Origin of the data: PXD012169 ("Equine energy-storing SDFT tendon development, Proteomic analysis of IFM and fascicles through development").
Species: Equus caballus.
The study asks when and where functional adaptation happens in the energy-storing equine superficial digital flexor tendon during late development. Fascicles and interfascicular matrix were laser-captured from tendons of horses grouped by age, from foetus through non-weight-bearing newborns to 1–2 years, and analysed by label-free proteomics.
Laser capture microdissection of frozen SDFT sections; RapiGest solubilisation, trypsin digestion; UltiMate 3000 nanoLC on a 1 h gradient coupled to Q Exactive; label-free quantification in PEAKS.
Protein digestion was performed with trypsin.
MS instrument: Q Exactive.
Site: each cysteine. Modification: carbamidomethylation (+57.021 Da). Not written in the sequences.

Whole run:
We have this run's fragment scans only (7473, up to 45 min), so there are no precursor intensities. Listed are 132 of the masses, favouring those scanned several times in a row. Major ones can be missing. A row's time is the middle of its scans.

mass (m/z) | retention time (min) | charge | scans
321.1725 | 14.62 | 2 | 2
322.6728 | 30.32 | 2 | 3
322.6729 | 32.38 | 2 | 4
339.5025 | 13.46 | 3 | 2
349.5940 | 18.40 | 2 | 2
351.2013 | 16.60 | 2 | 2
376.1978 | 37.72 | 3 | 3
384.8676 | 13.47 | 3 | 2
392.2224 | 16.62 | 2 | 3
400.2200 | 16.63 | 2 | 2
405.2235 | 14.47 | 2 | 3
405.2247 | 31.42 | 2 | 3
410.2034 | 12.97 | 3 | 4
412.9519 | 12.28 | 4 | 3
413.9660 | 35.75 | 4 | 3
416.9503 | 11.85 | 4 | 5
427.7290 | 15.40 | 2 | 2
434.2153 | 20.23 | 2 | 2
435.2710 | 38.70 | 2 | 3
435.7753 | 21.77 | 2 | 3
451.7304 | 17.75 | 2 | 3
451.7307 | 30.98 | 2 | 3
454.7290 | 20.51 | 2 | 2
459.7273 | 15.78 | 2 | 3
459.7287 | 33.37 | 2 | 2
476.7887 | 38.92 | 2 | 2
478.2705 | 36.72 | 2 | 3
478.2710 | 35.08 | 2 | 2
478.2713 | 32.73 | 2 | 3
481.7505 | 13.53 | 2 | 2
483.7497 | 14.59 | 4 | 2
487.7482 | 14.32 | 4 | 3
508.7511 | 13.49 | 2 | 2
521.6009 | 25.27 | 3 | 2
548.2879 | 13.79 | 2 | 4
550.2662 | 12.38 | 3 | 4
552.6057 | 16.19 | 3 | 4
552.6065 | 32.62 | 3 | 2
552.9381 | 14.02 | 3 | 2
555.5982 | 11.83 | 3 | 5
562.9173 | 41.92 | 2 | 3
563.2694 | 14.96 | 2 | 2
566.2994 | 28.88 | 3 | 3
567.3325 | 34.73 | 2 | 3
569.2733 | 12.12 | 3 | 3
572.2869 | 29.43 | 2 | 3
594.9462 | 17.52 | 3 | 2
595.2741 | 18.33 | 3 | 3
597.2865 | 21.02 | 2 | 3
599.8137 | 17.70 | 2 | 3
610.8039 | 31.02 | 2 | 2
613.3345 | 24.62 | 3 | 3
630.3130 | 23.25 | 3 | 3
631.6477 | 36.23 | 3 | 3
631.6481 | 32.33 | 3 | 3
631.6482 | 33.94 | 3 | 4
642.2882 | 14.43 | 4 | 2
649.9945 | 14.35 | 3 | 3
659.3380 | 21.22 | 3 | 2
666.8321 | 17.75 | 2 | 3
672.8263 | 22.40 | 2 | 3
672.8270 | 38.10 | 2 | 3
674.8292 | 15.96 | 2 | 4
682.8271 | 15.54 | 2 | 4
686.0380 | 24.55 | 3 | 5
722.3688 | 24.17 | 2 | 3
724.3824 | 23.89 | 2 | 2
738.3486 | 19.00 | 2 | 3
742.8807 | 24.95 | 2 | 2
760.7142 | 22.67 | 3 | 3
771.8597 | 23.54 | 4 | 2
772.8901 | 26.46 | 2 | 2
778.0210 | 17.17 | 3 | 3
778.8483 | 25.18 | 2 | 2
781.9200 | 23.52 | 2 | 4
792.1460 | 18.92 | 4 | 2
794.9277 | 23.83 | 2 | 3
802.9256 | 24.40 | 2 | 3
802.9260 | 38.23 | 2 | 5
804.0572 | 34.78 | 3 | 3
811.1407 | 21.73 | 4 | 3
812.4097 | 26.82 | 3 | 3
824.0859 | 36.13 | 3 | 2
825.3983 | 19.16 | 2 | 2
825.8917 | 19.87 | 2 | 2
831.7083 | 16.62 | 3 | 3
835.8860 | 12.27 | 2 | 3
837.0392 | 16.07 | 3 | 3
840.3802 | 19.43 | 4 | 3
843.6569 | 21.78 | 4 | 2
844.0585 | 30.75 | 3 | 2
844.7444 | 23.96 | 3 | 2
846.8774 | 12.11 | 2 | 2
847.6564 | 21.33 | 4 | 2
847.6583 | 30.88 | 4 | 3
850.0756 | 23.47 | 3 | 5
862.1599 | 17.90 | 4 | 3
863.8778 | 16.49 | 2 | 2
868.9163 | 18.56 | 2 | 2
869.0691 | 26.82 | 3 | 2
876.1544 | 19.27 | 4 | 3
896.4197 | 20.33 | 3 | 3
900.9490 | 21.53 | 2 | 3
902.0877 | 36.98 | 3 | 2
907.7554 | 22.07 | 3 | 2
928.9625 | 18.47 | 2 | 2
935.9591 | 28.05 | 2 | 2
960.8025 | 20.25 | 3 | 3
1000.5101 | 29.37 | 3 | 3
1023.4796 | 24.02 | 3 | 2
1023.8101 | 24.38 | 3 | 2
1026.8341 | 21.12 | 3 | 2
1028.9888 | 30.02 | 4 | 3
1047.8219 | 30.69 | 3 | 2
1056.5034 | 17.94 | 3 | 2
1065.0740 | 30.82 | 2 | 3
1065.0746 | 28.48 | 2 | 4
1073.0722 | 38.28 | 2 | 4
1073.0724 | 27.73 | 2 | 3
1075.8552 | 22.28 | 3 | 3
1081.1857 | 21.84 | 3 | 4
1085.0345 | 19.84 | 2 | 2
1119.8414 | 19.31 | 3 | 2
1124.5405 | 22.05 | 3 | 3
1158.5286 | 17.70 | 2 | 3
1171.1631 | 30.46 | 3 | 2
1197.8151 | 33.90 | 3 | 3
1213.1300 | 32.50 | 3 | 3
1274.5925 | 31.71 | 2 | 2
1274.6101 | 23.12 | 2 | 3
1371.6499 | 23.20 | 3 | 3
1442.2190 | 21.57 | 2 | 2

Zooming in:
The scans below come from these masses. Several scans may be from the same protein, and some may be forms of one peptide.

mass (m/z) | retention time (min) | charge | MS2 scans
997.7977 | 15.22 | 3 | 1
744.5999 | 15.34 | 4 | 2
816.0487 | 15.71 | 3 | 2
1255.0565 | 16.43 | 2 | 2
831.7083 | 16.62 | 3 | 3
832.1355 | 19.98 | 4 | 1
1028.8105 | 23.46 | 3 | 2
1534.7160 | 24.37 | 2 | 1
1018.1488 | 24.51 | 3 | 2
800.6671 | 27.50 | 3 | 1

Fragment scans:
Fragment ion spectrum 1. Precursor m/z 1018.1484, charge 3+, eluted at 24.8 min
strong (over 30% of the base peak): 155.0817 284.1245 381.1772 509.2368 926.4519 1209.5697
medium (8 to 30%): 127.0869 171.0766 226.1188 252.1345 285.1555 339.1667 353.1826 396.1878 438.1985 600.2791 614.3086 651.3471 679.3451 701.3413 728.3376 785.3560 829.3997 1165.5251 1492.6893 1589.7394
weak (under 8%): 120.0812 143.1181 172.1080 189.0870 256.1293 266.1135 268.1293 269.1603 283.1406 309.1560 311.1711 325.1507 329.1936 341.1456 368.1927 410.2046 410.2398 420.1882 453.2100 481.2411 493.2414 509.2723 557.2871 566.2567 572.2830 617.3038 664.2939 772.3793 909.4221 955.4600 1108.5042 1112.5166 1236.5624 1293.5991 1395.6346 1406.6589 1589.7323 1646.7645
Proposed sequence: GLP[Oxidation]GPP[Oxidation]GAP[Oxidation]GPQGFQGPPGEPGEPGASGPMGPR
Match confidence: 30%
From: Collagen type I alpha 1 chain (COL1A1, A0A9L0RB71), if the peptide is right
Fragment annotation:
120.0812 → immonium F
127.0869 → GP-CO internal
143.1181 → a2
155.0817 → GP internal
171.0766 → P[Oxidation]G internal
226.1188 → PQ internal
252.1345 → GPP internal
266.1135 → PGE-H2O internal
268.1293 → P[Oxidation]GP internal
283.1406 → GPQ internal
284.1245 → PGE internal
309.1560 → GPPG internal
325.1507 → GPP[Oxidation]G internal
329.1936 → y3
339.1667 → PP[Oxidation]GA internal
341.1456 → GEPG internal
381.1772 → P[Oxidation]GPP[Oxidation] internal
396.1878 → P[Oxidation]GPQ internal
438.1985 → P[Oxidation]GPP[Oxidation]G internal
453.2100 → P[Oxidation]GPQG internal
509.2368 → P[Oxidation]GPP[Oxidation]GA internal
557.2871 → y5
600.2791 → P[Oxidation]GPQGF internal
614.3086 → y6
651.3471 → a8
679.3451 → b8
701.3413 → y7
772.3793 → y8
829.3997 → y9
909.4221 → y10-NH3
926.4519 → y10
1112.5166 → y12
1209.5697 → y13
1395.6346 → y15
1492.6893 → y16
1589.7394 → y17
1646.7645 → y18

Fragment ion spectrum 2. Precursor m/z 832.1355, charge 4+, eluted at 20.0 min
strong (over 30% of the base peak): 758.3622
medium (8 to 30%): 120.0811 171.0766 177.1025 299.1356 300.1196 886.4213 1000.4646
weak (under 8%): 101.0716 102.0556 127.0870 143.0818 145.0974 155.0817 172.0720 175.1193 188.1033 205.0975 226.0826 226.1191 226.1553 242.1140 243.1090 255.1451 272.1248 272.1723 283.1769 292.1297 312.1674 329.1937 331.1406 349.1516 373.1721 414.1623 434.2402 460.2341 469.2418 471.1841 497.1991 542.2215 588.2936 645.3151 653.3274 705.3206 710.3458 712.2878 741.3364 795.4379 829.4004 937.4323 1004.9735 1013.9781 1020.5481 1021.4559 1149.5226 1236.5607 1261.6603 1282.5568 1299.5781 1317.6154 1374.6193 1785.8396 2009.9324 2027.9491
Proposed sequence: not identified

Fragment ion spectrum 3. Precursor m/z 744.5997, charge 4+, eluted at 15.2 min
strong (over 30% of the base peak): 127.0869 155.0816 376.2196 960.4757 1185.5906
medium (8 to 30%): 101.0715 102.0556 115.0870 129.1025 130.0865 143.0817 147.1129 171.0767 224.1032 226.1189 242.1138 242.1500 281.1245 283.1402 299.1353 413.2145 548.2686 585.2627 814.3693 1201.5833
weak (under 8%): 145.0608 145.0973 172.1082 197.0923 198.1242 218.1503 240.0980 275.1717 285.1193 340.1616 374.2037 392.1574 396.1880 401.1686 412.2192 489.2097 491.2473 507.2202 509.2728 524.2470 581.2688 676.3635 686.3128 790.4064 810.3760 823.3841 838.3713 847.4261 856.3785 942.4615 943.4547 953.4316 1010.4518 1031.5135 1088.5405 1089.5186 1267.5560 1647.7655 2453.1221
Proposed sequence: GPSGPQGP[Oxidation]SGPP[Oxidation]GPKGNSGEP[Oxidation]GAP[Oxidation]GNKGDTGAK
Match confidence: 55%
From: Collagen type I alpha 1 chain (COL1A1, A0A9L0RB71), if the peptide is right
Fragment annotation:
101.0715 → immonium Q
102.0556 → immonium E
127.0869 → a2
129.1025 → y1-H2O
130.0865 → y1-NH3
143.0817 → GP[Oxidation]-CO internal
145.0608 → SG internal
147.1129 → y1
155.0816 → b2
171.0767 → GP[Oxidation] internal
198.1242 → PQ-CO internal
218.1503 → y2
224.1032 → b3-H2O
226.1189 → PQ internal
242.1138 → b3
275.1717 → y3
281.1245 → b4-H2O
283.1402 → GPQ internal
285.1193 → P[Oxidation]GN internal
299.1353 → b4
340.1616 → GPQG internal
376.2196 → y4
396.1880 → b5
413.2145 → P[Oxidation]GNK internal
491.2473 → y5
507.2202 → b6-NH3
524.2470 → b6
548.2686 → y6
581.2688 → b7
585.2627 → P[Oxidation]GNKGD internal
676.3635 → y7
790.4064 → y8
810.3760 → a10
823.3841 → b19++
838.3713 → b10
847.4261 → y9
942.4615 → y10-H2O
943.4547 → y10-NH3
960.4757 → y10
1031.5135 → y11
1088.5405 → y12
1201.5833 → y13

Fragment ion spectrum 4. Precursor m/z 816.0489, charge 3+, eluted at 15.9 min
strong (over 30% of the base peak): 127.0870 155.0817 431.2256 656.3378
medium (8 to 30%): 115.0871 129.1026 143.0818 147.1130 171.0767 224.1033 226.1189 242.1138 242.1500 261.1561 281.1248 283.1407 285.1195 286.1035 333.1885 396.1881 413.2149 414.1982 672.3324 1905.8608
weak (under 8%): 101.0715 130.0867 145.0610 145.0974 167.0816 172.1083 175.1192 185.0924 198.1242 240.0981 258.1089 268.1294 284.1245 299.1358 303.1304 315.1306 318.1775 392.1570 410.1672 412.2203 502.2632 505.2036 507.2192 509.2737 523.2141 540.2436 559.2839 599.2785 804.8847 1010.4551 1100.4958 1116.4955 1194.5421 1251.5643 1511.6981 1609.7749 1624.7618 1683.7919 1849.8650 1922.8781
Proposed sequence: GPSGP[Oxidation]QGPSGPP[Oxidation]GPKGNSGEP[Oxidation]GAP[Oxidation]GNK
Match confidence: 40%
Could also be: GPSGPQGP[Oxidation]SGPP[Oxidation]GPKGNSGEP[Oxidation]GAP[Oxidation]GNK - 15%
Same sequence; the site is what is uncertain.
From: Collagen type I alpha 1 chain (COL1A1, A0A9L0RB71), if the peptide is right
Fragment annotation (first sequence):
101.0715 → immonium Q
127.0870 → a2
129.1026 → y1-H2O
130.0867 → y1-NH3
143.0818 → GP[Oxidation]-CO internal
145.0610 → SG internal
147.1130 → y1
155.0817 → b2
167.0816 → PS-H2O internal
171.0767 → GP[Oxidation] internal
185.0924 → PS internal
224.1033 → b3-H2O
240.0981 → SGP[Oxidation]-H2O internal
242.1138 → b3
258.1089 → SGP[Oxidation] internal
261.1561 → y2
268.1294 → GPP[Oxidation] internal
281.1248 → b4-H2O
283.1407 → QGP internal
285.1195 → P[Oxidation]GN internal
299.1358 → b4
318.1775 → y3
396.1881 → P[Oxidation]QGP internal
413.2149 → y4-H2O
414.1982 → y4-NH3
431.2256 → y4
502.2632 → y5
523.2141 → b6-NH3
540.2436 → b6
559.2839 → y6
672.3324 → y7
804.8847 → y17++
1116.4955 → y12
1511.6981 → y16
1849.8650 → y20

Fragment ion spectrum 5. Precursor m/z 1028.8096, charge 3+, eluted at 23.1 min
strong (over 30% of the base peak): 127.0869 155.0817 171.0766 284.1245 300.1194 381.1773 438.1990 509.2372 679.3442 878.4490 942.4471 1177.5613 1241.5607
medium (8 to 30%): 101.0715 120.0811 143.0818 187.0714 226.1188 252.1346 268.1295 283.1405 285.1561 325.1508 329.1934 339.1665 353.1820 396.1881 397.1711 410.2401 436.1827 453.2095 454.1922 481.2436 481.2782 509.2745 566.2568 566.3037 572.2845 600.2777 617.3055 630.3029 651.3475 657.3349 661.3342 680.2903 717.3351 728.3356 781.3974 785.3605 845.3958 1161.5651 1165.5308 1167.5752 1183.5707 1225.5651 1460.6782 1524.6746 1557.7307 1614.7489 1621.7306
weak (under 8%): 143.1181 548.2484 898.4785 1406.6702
Proposed sequence: GLP[Oxidation]GPP[Oxidation]GAP[Oxidation]GPQGFQGPPGEP[Oxidation]GEPGASGPM[Oxidation]GPR
Match confidence: 20%
Could also be: GLP[Oxidation]GPP[Oxidation]GAP[Oxidation]GPQGFQGPPGEP[Oxidation]GEPGASGP[Oxidation]MGPR - 10%
Same sequence; the site is what is uncertain.
From: Collagen type I alpha 1 chain (COL1A1, A0A9L0RB71), if the peptide is right
Fragment annotation (first sequence):
101.0715 → immonium Q
120.0811 → immonium F
143.1181 → a2
226.1188 → PGA internal
252.1346 → GPP internal
268.1295 → P[Oxidation]GP internal
283.1405 → GPQ internal
284.1245 → PGE internal
300.1194 → GEP[Oxidation] internal
325.1508 → GPP[Oxidation]G internal
329.1934 → y3
339.1665 → PP[Oxidation]GA internal
381.1773 → P[Oxidation]GPP[Oxidation] internal
396.1881 → P[Oxidation]GPQ internal
397.1711 → PGEP[Oxidation] internal
438.1990 → P[Oxidation]GPP[Oxidation]G internal
453.2095 → P[Oxidation]GPQG internal
454.1922 → PGEP[Oxidation]G internal
509.2372 → P[Oxidation]GPP[Oxidation]GA internal
566.3037 → y6-CH4SO
600.2777 → P[Oxidation]GPQGF internal
630.3029 → y6
651.3475 → a8
661.3342 → b8-H2O
679.3442 → b8
717.3351 → y7
781.3974 → y9-CH4SO
845.3958 → y9
878.4490 → y10-CH4SO
942.4471 → y10
1177.5613 → y13-CH4SO
1241.5607 → y13
1406.6702 → b15
1460.6782 → y16-CH4SO
1524.6746 → y16
1557.7307 → y17-CH4SO
1614.7489 → y18-CH4SO
1621.7306 → y17

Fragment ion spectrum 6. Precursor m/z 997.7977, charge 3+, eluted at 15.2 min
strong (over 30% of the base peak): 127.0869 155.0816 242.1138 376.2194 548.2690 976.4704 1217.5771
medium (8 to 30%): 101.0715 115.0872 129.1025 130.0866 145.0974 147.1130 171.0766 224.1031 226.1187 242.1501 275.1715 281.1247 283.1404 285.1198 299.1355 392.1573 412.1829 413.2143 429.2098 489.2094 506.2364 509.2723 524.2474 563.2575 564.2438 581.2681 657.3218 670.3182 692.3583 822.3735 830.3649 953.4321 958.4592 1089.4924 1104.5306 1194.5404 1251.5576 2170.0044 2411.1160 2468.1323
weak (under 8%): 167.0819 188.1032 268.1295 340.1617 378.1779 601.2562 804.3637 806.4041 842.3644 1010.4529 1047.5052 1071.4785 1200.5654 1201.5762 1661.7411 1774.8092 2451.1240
Proposed sequence: no confident match

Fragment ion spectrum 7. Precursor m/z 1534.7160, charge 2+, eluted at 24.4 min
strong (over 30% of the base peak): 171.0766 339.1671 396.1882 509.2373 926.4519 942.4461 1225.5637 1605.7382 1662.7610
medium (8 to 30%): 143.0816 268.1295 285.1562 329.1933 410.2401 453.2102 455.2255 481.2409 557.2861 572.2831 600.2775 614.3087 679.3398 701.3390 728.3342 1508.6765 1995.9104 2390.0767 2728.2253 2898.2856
Proposed sequence: GLP[Oxidation]GPP[Oxidation]GAP[Oxidation]GPQGFQGPPGEP[Oxidation]GEPGASGPMGPR
Match confidence: 35%
From: Collagen type I alpha 1 chain (COL1A1, A0A9L0RB71), if the peptide is right
Fragment annotation:
143.0816 → P[Oxidation]G-CO internal
171.0766 → P[Oxidation]G internal
268.1295 → P[Oxidation]GP internal
329.1933 → y3
339.1671 → PP[Oxidation]GA internal
396.1882 → P[Oxidation]GPQ internal
453.2102 → P[Oxidation]GPQG internal
509.2373 → P[Oxidation]GPP[Oxidation]GA internal
557.2861 → y5
600.2775 → P[Oxidation]GPQGF internal
614.3087 → y6
679.3398 → b8
701.3390 → y7
926.4519 → y10
1225.5637 → y13
1508.6765 → y16
1605.7382 → y17
1662.7610 → y18
1995.9104 → b22-H2O
2390.0767 → y25
2728.2253 → y29
2898.2856 → y31

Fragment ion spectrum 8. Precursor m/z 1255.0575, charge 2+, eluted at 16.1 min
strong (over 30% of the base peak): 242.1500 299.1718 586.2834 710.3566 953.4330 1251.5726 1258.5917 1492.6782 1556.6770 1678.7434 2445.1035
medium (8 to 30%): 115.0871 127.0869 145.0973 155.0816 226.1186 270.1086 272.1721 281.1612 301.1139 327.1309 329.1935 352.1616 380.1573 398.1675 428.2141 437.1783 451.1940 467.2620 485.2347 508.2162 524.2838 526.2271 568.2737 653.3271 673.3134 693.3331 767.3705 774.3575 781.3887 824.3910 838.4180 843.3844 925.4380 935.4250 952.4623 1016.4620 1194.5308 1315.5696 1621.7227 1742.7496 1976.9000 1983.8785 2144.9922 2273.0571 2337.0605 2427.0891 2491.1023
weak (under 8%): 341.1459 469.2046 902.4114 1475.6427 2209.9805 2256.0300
Proposed sequence: GDAGPAGP[Oxidation]KGEPGSP[Oxidation]GENGAP[Oxidation]GQM[Oxidation]GPR
Match confidence: 75%
From: Collagen type I alpha 1 chain (COL1A1, A0A9L0RB71), if the peptide is right
Fragment annotation:
226.1186 → AGP internal
272.1721 → y2
299.1718 → GP[Oxidation]K internal
301.1139 → b4
329.1935 → y3
341.1459 → DAGP internal
380.1573 → b5-H2O
398.1675 → b5
428.2141 → P[Oxidation]KGE internal
451.1940 → b6-H2O
467.2620 → PAGP[Oxidation]K internal
469.2046 → b6
508.2162 → b7-H2O
524.2838 → PAGP[Oxidation]KG internal
526.2271 → b7
710.3566 → y7-CH4SO
767.3705 → b9
774.3575 → y7
824.3910 → b10
838.4180 → y9-CH4SO
902.4114 → y9
925.4380 → a11
935.4250 → b11-H2O
952.4623 → y10-CH4SO
953.4330 → b11
1016.4620 → y10
1194.5308 → b14
1251.5726 → y13-CH4SO
1315.5696 → y13
1475.6427 → b17-H2O
1492.6782 → y16-CH4SO
1556.6770 → y16
1621.7227 → y17-CH4SO
1678.7434 → y18-CH4SO
1742.7496 → y18
1976.9000 → y21-CH4SO
1983.8785 → y20
2144.9922 → y23-CH4SO
2273.0571 → y25-CH4SO
2337.0605 → y25

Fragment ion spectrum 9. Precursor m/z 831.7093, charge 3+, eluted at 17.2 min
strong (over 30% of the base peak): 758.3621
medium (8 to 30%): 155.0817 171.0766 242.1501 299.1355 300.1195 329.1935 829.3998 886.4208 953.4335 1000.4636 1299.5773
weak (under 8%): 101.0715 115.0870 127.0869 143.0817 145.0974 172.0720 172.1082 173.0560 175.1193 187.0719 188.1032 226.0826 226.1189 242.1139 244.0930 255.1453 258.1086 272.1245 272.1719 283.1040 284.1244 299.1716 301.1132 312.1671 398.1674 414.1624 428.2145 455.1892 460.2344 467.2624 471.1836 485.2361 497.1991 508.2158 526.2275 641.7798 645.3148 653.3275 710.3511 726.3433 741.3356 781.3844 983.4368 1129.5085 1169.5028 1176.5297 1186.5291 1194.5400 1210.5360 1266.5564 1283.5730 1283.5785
Proposed sequence: GDAGPAGP[Oxidation]KGEPGSP[Oxidation]GENGAP[Oxidation]GQMGPR
Match confidence: 45%
Could also be: GDAGPAGP[Oxidation]KGEP[Oxidation]GSPGENGAP[Oxidation]GQMGPR - 5%; GDAGPAGPKGEP[Oxidation]GSP[Oxidation]GENGAP[Oxidation]GQMGPR - 5%
Same sequence; the site is what is uncertain.
From: Collagen type I alpha 1 chain (COL1A1, A0A9L0RB71), if the peptide is right
Fragment annotation (first sequence):
101.0715 → immonium Q
127.0869 → GP-CO internal
143.0817 → GP[Oxidation]-CO internal
155.0817 → GP internal
171.0766 → GP[Oxidation] internal
172.0720 → NG internal
173.0560 → b2
175.1193 → y1
187.0719 → DA internal
226.0826 → b3-H2O
226.1189 → AGP internal
242.1139 → AGP[Oxidation] internal
242.1501 → P[Oxidation]K internal
244.0930 → b3
255.1453 → y2-NH3
258.1086 → GSP[Oxidation] internal
272.1719 → y2
283.1040 → b4-H2O
284.1244 → GEP internal
299.1355 → P[Oxidation]GQ internal
299.1716 → GP[Oxidation]K internal
300.1195 → P[Oxidation]GE internal
301.1132 → b4
312.1671 → y3-NH3
329.1935 → y3
398.1674 → b5
414.1624 → P[Oxidation]GEN internal
428.2145 → P[Oxidation]KGE internal
460.2344 → y4
467.2624 → PAGP[Oxidation]K internal
471.1836 → P[Oxidation]GENG internal
508.2158 → b7-H2O
526.2275 → b7
641.7798 → y13-NH3++
645.3148 → y6
741.3356 → y7-NH3
758.3621 → y7
829.3998 → y8
886.4208 → y9
953.4335 → b11
983.4368 → y10-NH3
1000.4636 → y10
1129.5085 → y11
1169.5028 → y12-NH3
1176.5297 → b14-H2O
1186.5291 → y12
1194.5400 → b14
1299.5773 → y13

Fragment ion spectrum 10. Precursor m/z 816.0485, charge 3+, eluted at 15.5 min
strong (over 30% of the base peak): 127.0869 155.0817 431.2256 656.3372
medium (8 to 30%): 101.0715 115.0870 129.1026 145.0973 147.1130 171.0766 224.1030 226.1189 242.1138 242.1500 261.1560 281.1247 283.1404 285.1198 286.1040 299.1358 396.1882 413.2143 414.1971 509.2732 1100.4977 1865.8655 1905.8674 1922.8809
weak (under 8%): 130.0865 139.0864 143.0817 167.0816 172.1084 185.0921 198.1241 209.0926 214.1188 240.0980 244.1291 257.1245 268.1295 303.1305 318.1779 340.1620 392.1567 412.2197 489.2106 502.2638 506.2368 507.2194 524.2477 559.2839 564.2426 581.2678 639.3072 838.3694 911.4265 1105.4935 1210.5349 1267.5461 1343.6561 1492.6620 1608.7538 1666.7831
Proposed sequence: GPSGPQGP[Oxidation]SGPP[Oxidation]GP[Oxidation]KGNSGEPGAP[Oxidation]GNK
Match confidence: 50%
Could also be: GPSGPQGP[Oxidation]SGP[Oxidation]P[Oxidation]GPKGNSGEPGAP[Oxidation]GNK - 20%
Same sequence; the site is what is uncertain.
From: Collagen type I alpha 1 chain (COL1A1, A0A9L0RB71), if the peptide is right
Fragment annotation (first sequence):
101.0715 → immonium Q
127.0869 → a2
129.1026 → y1-H2O
130.0865 → y1-NH3
143.0817 → GP[Oxidation]-CO internal
147.1130 → y1
155.0817 → b2
167.0816 → PS-H2O internal
171.0766 → GP[Oxidation] internal
185.0921 → PS internal
198.1241 → PQ-CO internal
214.1188 → a3
224.1030 → b3-H2O
226.1189 → PQ internal
242.1138 → b3
242.1500 → P[Oxidation]K internal
244.1291 → y2-NH3
261.1560 → y2
268.1295 → GPP[Oxidation] internal
281.1247 → b4-H2O
283.1404 → GPQ internal
285.1198 → P[Oxidation]GN internal
299.1358 → b4
318.1779 → y3
340.1620 → GPQG internal
396.1882 → b5
412.2197 → P[Oxidation]GP[Oxidation]K internal
413.2143 → y4-H2O
414.1971 → y4-NH3
431.2256 → y4
502.2638 → y5
506.2368 → b6-H2O
507.2194 → b6-NH3
509.2732 → PP[Oxidation]GP[Oxidation]K internal
524.2477 → b6
559.2839 → y6
564.2426 → b7-NH3
581.2678 → b7
639.3072 → y7-NH3
656.3372 → y7
838.3694 → b10
911.4265 → y10-H2O
1100.4977 → y12
1105.4935 → b13
1608.7538 → y17
1865.8655 → y20
1905.8674 → y21-NH3
1922.8809 → y21

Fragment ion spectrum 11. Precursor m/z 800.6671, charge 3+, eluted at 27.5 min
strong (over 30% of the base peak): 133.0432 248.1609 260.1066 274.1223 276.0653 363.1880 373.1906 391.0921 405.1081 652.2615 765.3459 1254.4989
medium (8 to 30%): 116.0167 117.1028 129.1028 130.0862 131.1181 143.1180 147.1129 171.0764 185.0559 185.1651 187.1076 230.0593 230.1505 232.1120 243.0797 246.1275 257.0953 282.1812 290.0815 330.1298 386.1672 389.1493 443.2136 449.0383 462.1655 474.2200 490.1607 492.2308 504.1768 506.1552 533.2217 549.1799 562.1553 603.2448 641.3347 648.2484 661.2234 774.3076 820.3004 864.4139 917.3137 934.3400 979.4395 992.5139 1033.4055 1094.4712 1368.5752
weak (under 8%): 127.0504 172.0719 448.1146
Proposed sequence: VCICDN[Deamidated]GNVLCDDVICEDTK
Match confidence: 90%
From: Collagen type I alpha 1 chain (COL1A1, A0A9L0RB71)
Fragment annotation:
129.1028 → y1-H2O
130.0862 → y1-NH3
133.0432 → immonium C(cam)
147.1129 → y1
172.0719 → GN internal
230.1505 → y2-H2O
232.1120 → a2
246.1275 → CI-CO internal
248.1609 → y2
260.1066 → b2
274.1223 → CI internal
276.0653 → CD internal
290.0815 → CE internal
330.1298 → DDV internal
363.1880 → y3
373.1906 → b3
386.1672 → N[Deamidated]GNV internal
389.1493 → ICD internal
391.0921 → CDN[Deamidated] internal
405.1081 → CED internal
443.2136 → DDVI internal
448.1146 → CDN[Deamidated]G internal
474.2200 → y4-H2O
490.1607 → CDDV internal
492.2308 → y4
504.1768 → ICDN[Deamidated] internal
506.1552 → CEDT internal
533.2217 → b4
549.1799 → CICD internal
648.2484 → b5
652.2615 → y5
765.3459 → y6
820.3004 → b7
864.4139 → y7
917.3137 → b8-NH3
934.3400 → b8
979.4395 → y8
1033.4055 → b9
1094.4712 → y9
1254.4989 → y10

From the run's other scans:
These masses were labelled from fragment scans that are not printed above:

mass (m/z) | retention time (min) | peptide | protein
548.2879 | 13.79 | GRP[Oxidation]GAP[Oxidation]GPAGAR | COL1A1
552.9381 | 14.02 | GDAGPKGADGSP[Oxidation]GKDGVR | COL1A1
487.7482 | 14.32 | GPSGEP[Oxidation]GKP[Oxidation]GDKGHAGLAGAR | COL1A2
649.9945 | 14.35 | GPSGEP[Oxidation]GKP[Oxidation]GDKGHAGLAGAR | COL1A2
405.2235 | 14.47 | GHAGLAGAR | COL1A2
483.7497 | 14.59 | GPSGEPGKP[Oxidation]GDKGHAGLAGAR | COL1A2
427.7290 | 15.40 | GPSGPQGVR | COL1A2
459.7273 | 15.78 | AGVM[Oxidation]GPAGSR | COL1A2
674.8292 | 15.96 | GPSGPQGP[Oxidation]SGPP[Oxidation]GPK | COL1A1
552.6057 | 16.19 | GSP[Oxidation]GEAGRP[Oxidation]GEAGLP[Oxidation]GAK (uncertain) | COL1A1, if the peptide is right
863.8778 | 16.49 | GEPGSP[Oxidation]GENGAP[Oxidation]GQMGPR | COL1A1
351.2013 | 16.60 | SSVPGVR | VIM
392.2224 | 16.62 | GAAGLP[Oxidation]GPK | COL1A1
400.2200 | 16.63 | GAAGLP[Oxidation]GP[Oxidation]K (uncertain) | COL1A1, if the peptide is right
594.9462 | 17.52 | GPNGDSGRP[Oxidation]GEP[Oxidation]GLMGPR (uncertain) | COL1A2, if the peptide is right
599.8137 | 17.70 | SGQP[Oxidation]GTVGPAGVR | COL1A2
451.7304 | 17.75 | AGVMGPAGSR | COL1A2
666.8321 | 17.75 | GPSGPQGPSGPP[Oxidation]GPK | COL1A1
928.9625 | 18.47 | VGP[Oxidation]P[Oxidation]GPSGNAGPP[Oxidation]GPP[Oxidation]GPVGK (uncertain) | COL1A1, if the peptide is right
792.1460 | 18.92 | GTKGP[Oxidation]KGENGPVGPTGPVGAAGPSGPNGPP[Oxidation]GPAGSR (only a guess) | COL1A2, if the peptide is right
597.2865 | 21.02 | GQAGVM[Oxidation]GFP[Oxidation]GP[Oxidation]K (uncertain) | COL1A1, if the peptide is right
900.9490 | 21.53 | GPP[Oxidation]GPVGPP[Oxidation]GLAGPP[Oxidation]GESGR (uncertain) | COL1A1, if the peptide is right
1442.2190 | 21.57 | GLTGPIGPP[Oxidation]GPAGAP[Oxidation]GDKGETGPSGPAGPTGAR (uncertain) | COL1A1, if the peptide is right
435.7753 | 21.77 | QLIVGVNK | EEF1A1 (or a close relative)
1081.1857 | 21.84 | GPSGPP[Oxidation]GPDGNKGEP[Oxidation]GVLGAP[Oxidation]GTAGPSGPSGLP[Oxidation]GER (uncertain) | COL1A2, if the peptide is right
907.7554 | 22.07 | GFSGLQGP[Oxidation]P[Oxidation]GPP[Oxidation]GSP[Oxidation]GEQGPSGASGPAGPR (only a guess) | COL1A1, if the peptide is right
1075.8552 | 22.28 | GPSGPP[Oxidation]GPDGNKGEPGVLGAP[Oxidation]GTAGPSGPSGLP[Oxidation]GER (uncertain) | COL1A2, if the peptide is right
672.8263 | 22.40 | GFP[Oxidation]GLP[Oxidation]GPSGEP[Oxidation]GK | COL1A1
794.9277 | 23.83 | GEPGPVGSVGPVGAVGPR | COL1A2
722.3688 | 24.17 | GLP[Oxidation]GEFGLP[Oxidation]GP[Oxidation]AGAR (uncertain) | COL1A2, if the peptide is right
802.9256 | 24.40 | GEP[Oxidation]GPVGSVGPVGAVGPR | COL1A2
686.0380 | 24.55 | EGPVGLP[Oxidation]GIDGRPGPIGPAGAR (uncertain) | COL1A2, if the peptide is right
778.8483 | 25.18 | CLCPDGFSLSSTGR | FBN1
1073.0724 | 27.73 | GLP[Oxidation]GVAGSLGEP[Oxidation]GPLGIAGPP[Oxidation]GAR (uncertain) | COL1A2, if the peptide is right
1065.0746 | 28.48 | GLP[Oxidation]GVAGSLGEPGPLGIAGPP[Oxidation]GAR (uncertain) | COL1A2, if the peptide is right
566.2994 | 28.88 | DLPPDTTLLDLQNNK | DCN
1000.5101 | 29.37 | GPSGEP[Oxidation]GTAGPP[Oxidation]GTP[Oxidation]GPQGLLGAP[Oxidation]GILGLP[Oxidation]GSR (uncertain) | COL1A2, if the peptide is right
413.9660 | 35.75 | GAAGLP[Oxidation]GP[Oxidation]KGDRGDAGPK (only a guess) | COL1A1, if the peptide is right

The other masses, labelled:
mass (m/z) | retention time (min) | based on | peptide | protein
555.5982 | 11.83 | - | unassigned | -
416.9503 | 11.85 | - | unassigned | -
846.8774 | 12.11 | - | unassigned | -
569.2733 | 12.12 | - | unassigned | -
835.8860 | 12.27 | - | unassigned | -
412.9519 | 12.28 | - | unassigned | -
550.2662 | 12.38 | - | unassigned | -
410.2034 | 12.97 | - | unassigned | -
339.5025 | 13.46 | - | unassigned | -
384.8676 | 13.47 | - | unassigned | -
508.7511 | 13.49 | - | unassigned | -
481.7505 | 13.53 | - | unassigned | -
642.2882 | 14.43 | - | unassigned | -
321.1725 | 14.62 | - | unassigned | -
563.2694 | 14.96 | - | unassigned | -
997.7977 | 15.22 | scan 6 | unassigned | -
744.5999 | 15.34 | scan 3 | GPSGPQGP[Oxidation]SGPP[Oxidation]GPKGNSGEP[Oxidation]GAP[Oxidation]GNKGDTGAK (uncertain) | COL1A1, if the peptide is right
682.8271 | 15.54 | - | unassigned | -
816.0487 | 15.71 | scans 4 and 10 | GPSGPQGP[Oxidation]SGPP[Oxidation]GP[Oxidation]KGNSGEPGAP[Oxidation]GNK (only a guess) | COL1A1, if the peptide is right
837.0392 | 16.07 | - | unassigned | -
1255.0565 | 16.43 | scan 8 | GDAGPAGP[Oxidation]KGEPGSP[Oxidation]GENGAP[Oxidation]GQM[Oxidation]GPR (uncertain) | COL1A1, if the peptide is right
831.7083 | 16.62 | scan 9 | GDAGPAGP[Oxidation]KGEPGSP[Oxidation]GENGAP[Oxidation]GQMGPR (only a guess) | COL1A1, if the peptide is right
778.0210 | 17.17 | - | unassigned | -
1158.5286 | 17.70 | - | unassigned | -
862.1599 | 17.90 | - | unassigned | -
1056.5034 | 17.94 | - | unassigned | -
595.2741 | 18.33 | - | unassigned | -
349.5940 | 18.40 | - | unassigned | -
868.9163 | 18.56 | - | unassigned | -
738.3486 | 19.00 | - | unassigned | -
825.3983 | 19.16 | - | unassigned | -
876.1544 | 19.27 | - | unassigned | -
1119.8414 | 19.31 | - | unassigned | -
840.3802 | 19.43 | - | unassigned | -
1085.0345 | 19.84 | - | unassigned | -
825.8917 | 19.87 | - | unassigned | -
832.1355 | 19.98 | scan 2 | unassigned | -
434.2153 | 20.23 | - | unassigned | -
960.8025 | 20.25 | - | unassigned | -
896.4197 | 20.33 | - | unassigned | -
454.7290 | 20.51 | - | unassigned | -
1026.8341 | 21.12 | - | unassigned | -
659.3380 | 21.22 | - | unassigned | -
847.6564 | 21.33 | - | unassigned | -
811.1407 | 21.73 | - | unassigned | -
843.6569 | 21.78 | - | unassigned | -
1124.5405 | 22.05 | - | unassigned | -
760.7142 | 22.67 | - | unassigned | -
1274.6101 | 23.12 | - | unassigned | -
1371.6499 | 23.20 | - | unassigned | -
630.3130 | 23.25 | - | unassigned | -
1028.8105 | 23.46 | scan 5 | GLP[Oxidation]GPP[Oxidation]GAP[Oxidation]GPQGFQGPPGEP[Oxidation]GEPGASGPM[Oxidation]GPR (only a guess) | COL1A1, if the peptide is right
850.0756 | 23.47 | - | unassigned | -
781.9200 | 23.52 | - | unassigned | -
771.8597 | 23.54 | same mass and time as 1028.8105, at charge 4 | GLP[Oxidation]GPP[Oxidation]GAP[Oxidation]GPQGFQGPPGEP[Oxidation]GEPGASGPM[Oxidation]GPR (only a guess) | COL1A1, if the peptide is right
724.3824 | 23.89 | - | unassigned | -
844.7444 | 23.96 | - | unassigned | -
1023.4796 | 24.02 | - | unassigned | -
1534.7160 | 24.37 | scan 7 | GLP[Oxidation]GPP[Oxidation]GAP[Oxidation]GPQGFQGPPGEP[Oxidation]GEPGASGPMGPR (only a guess) | COL1A1, if the peptide is right
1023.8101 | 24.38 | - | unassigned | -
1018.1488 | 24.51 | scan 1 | GLP[Oxidation]GPP[Oxidation]GAP[Oxidation]GPQGFQGPPGEPGEPGASGPMGPR (only a guess) | COL1A1, if the peptide is right
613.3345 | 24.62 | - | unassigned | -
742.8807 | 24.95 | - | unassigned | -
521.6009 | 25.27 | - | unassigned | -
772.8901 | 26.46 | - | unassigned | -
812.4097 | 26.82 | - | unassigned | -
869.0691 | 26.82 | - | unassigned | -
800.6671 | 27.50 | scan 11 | VCICDN[Deamidated]GNVLCDDVICEDTK | COL1A1
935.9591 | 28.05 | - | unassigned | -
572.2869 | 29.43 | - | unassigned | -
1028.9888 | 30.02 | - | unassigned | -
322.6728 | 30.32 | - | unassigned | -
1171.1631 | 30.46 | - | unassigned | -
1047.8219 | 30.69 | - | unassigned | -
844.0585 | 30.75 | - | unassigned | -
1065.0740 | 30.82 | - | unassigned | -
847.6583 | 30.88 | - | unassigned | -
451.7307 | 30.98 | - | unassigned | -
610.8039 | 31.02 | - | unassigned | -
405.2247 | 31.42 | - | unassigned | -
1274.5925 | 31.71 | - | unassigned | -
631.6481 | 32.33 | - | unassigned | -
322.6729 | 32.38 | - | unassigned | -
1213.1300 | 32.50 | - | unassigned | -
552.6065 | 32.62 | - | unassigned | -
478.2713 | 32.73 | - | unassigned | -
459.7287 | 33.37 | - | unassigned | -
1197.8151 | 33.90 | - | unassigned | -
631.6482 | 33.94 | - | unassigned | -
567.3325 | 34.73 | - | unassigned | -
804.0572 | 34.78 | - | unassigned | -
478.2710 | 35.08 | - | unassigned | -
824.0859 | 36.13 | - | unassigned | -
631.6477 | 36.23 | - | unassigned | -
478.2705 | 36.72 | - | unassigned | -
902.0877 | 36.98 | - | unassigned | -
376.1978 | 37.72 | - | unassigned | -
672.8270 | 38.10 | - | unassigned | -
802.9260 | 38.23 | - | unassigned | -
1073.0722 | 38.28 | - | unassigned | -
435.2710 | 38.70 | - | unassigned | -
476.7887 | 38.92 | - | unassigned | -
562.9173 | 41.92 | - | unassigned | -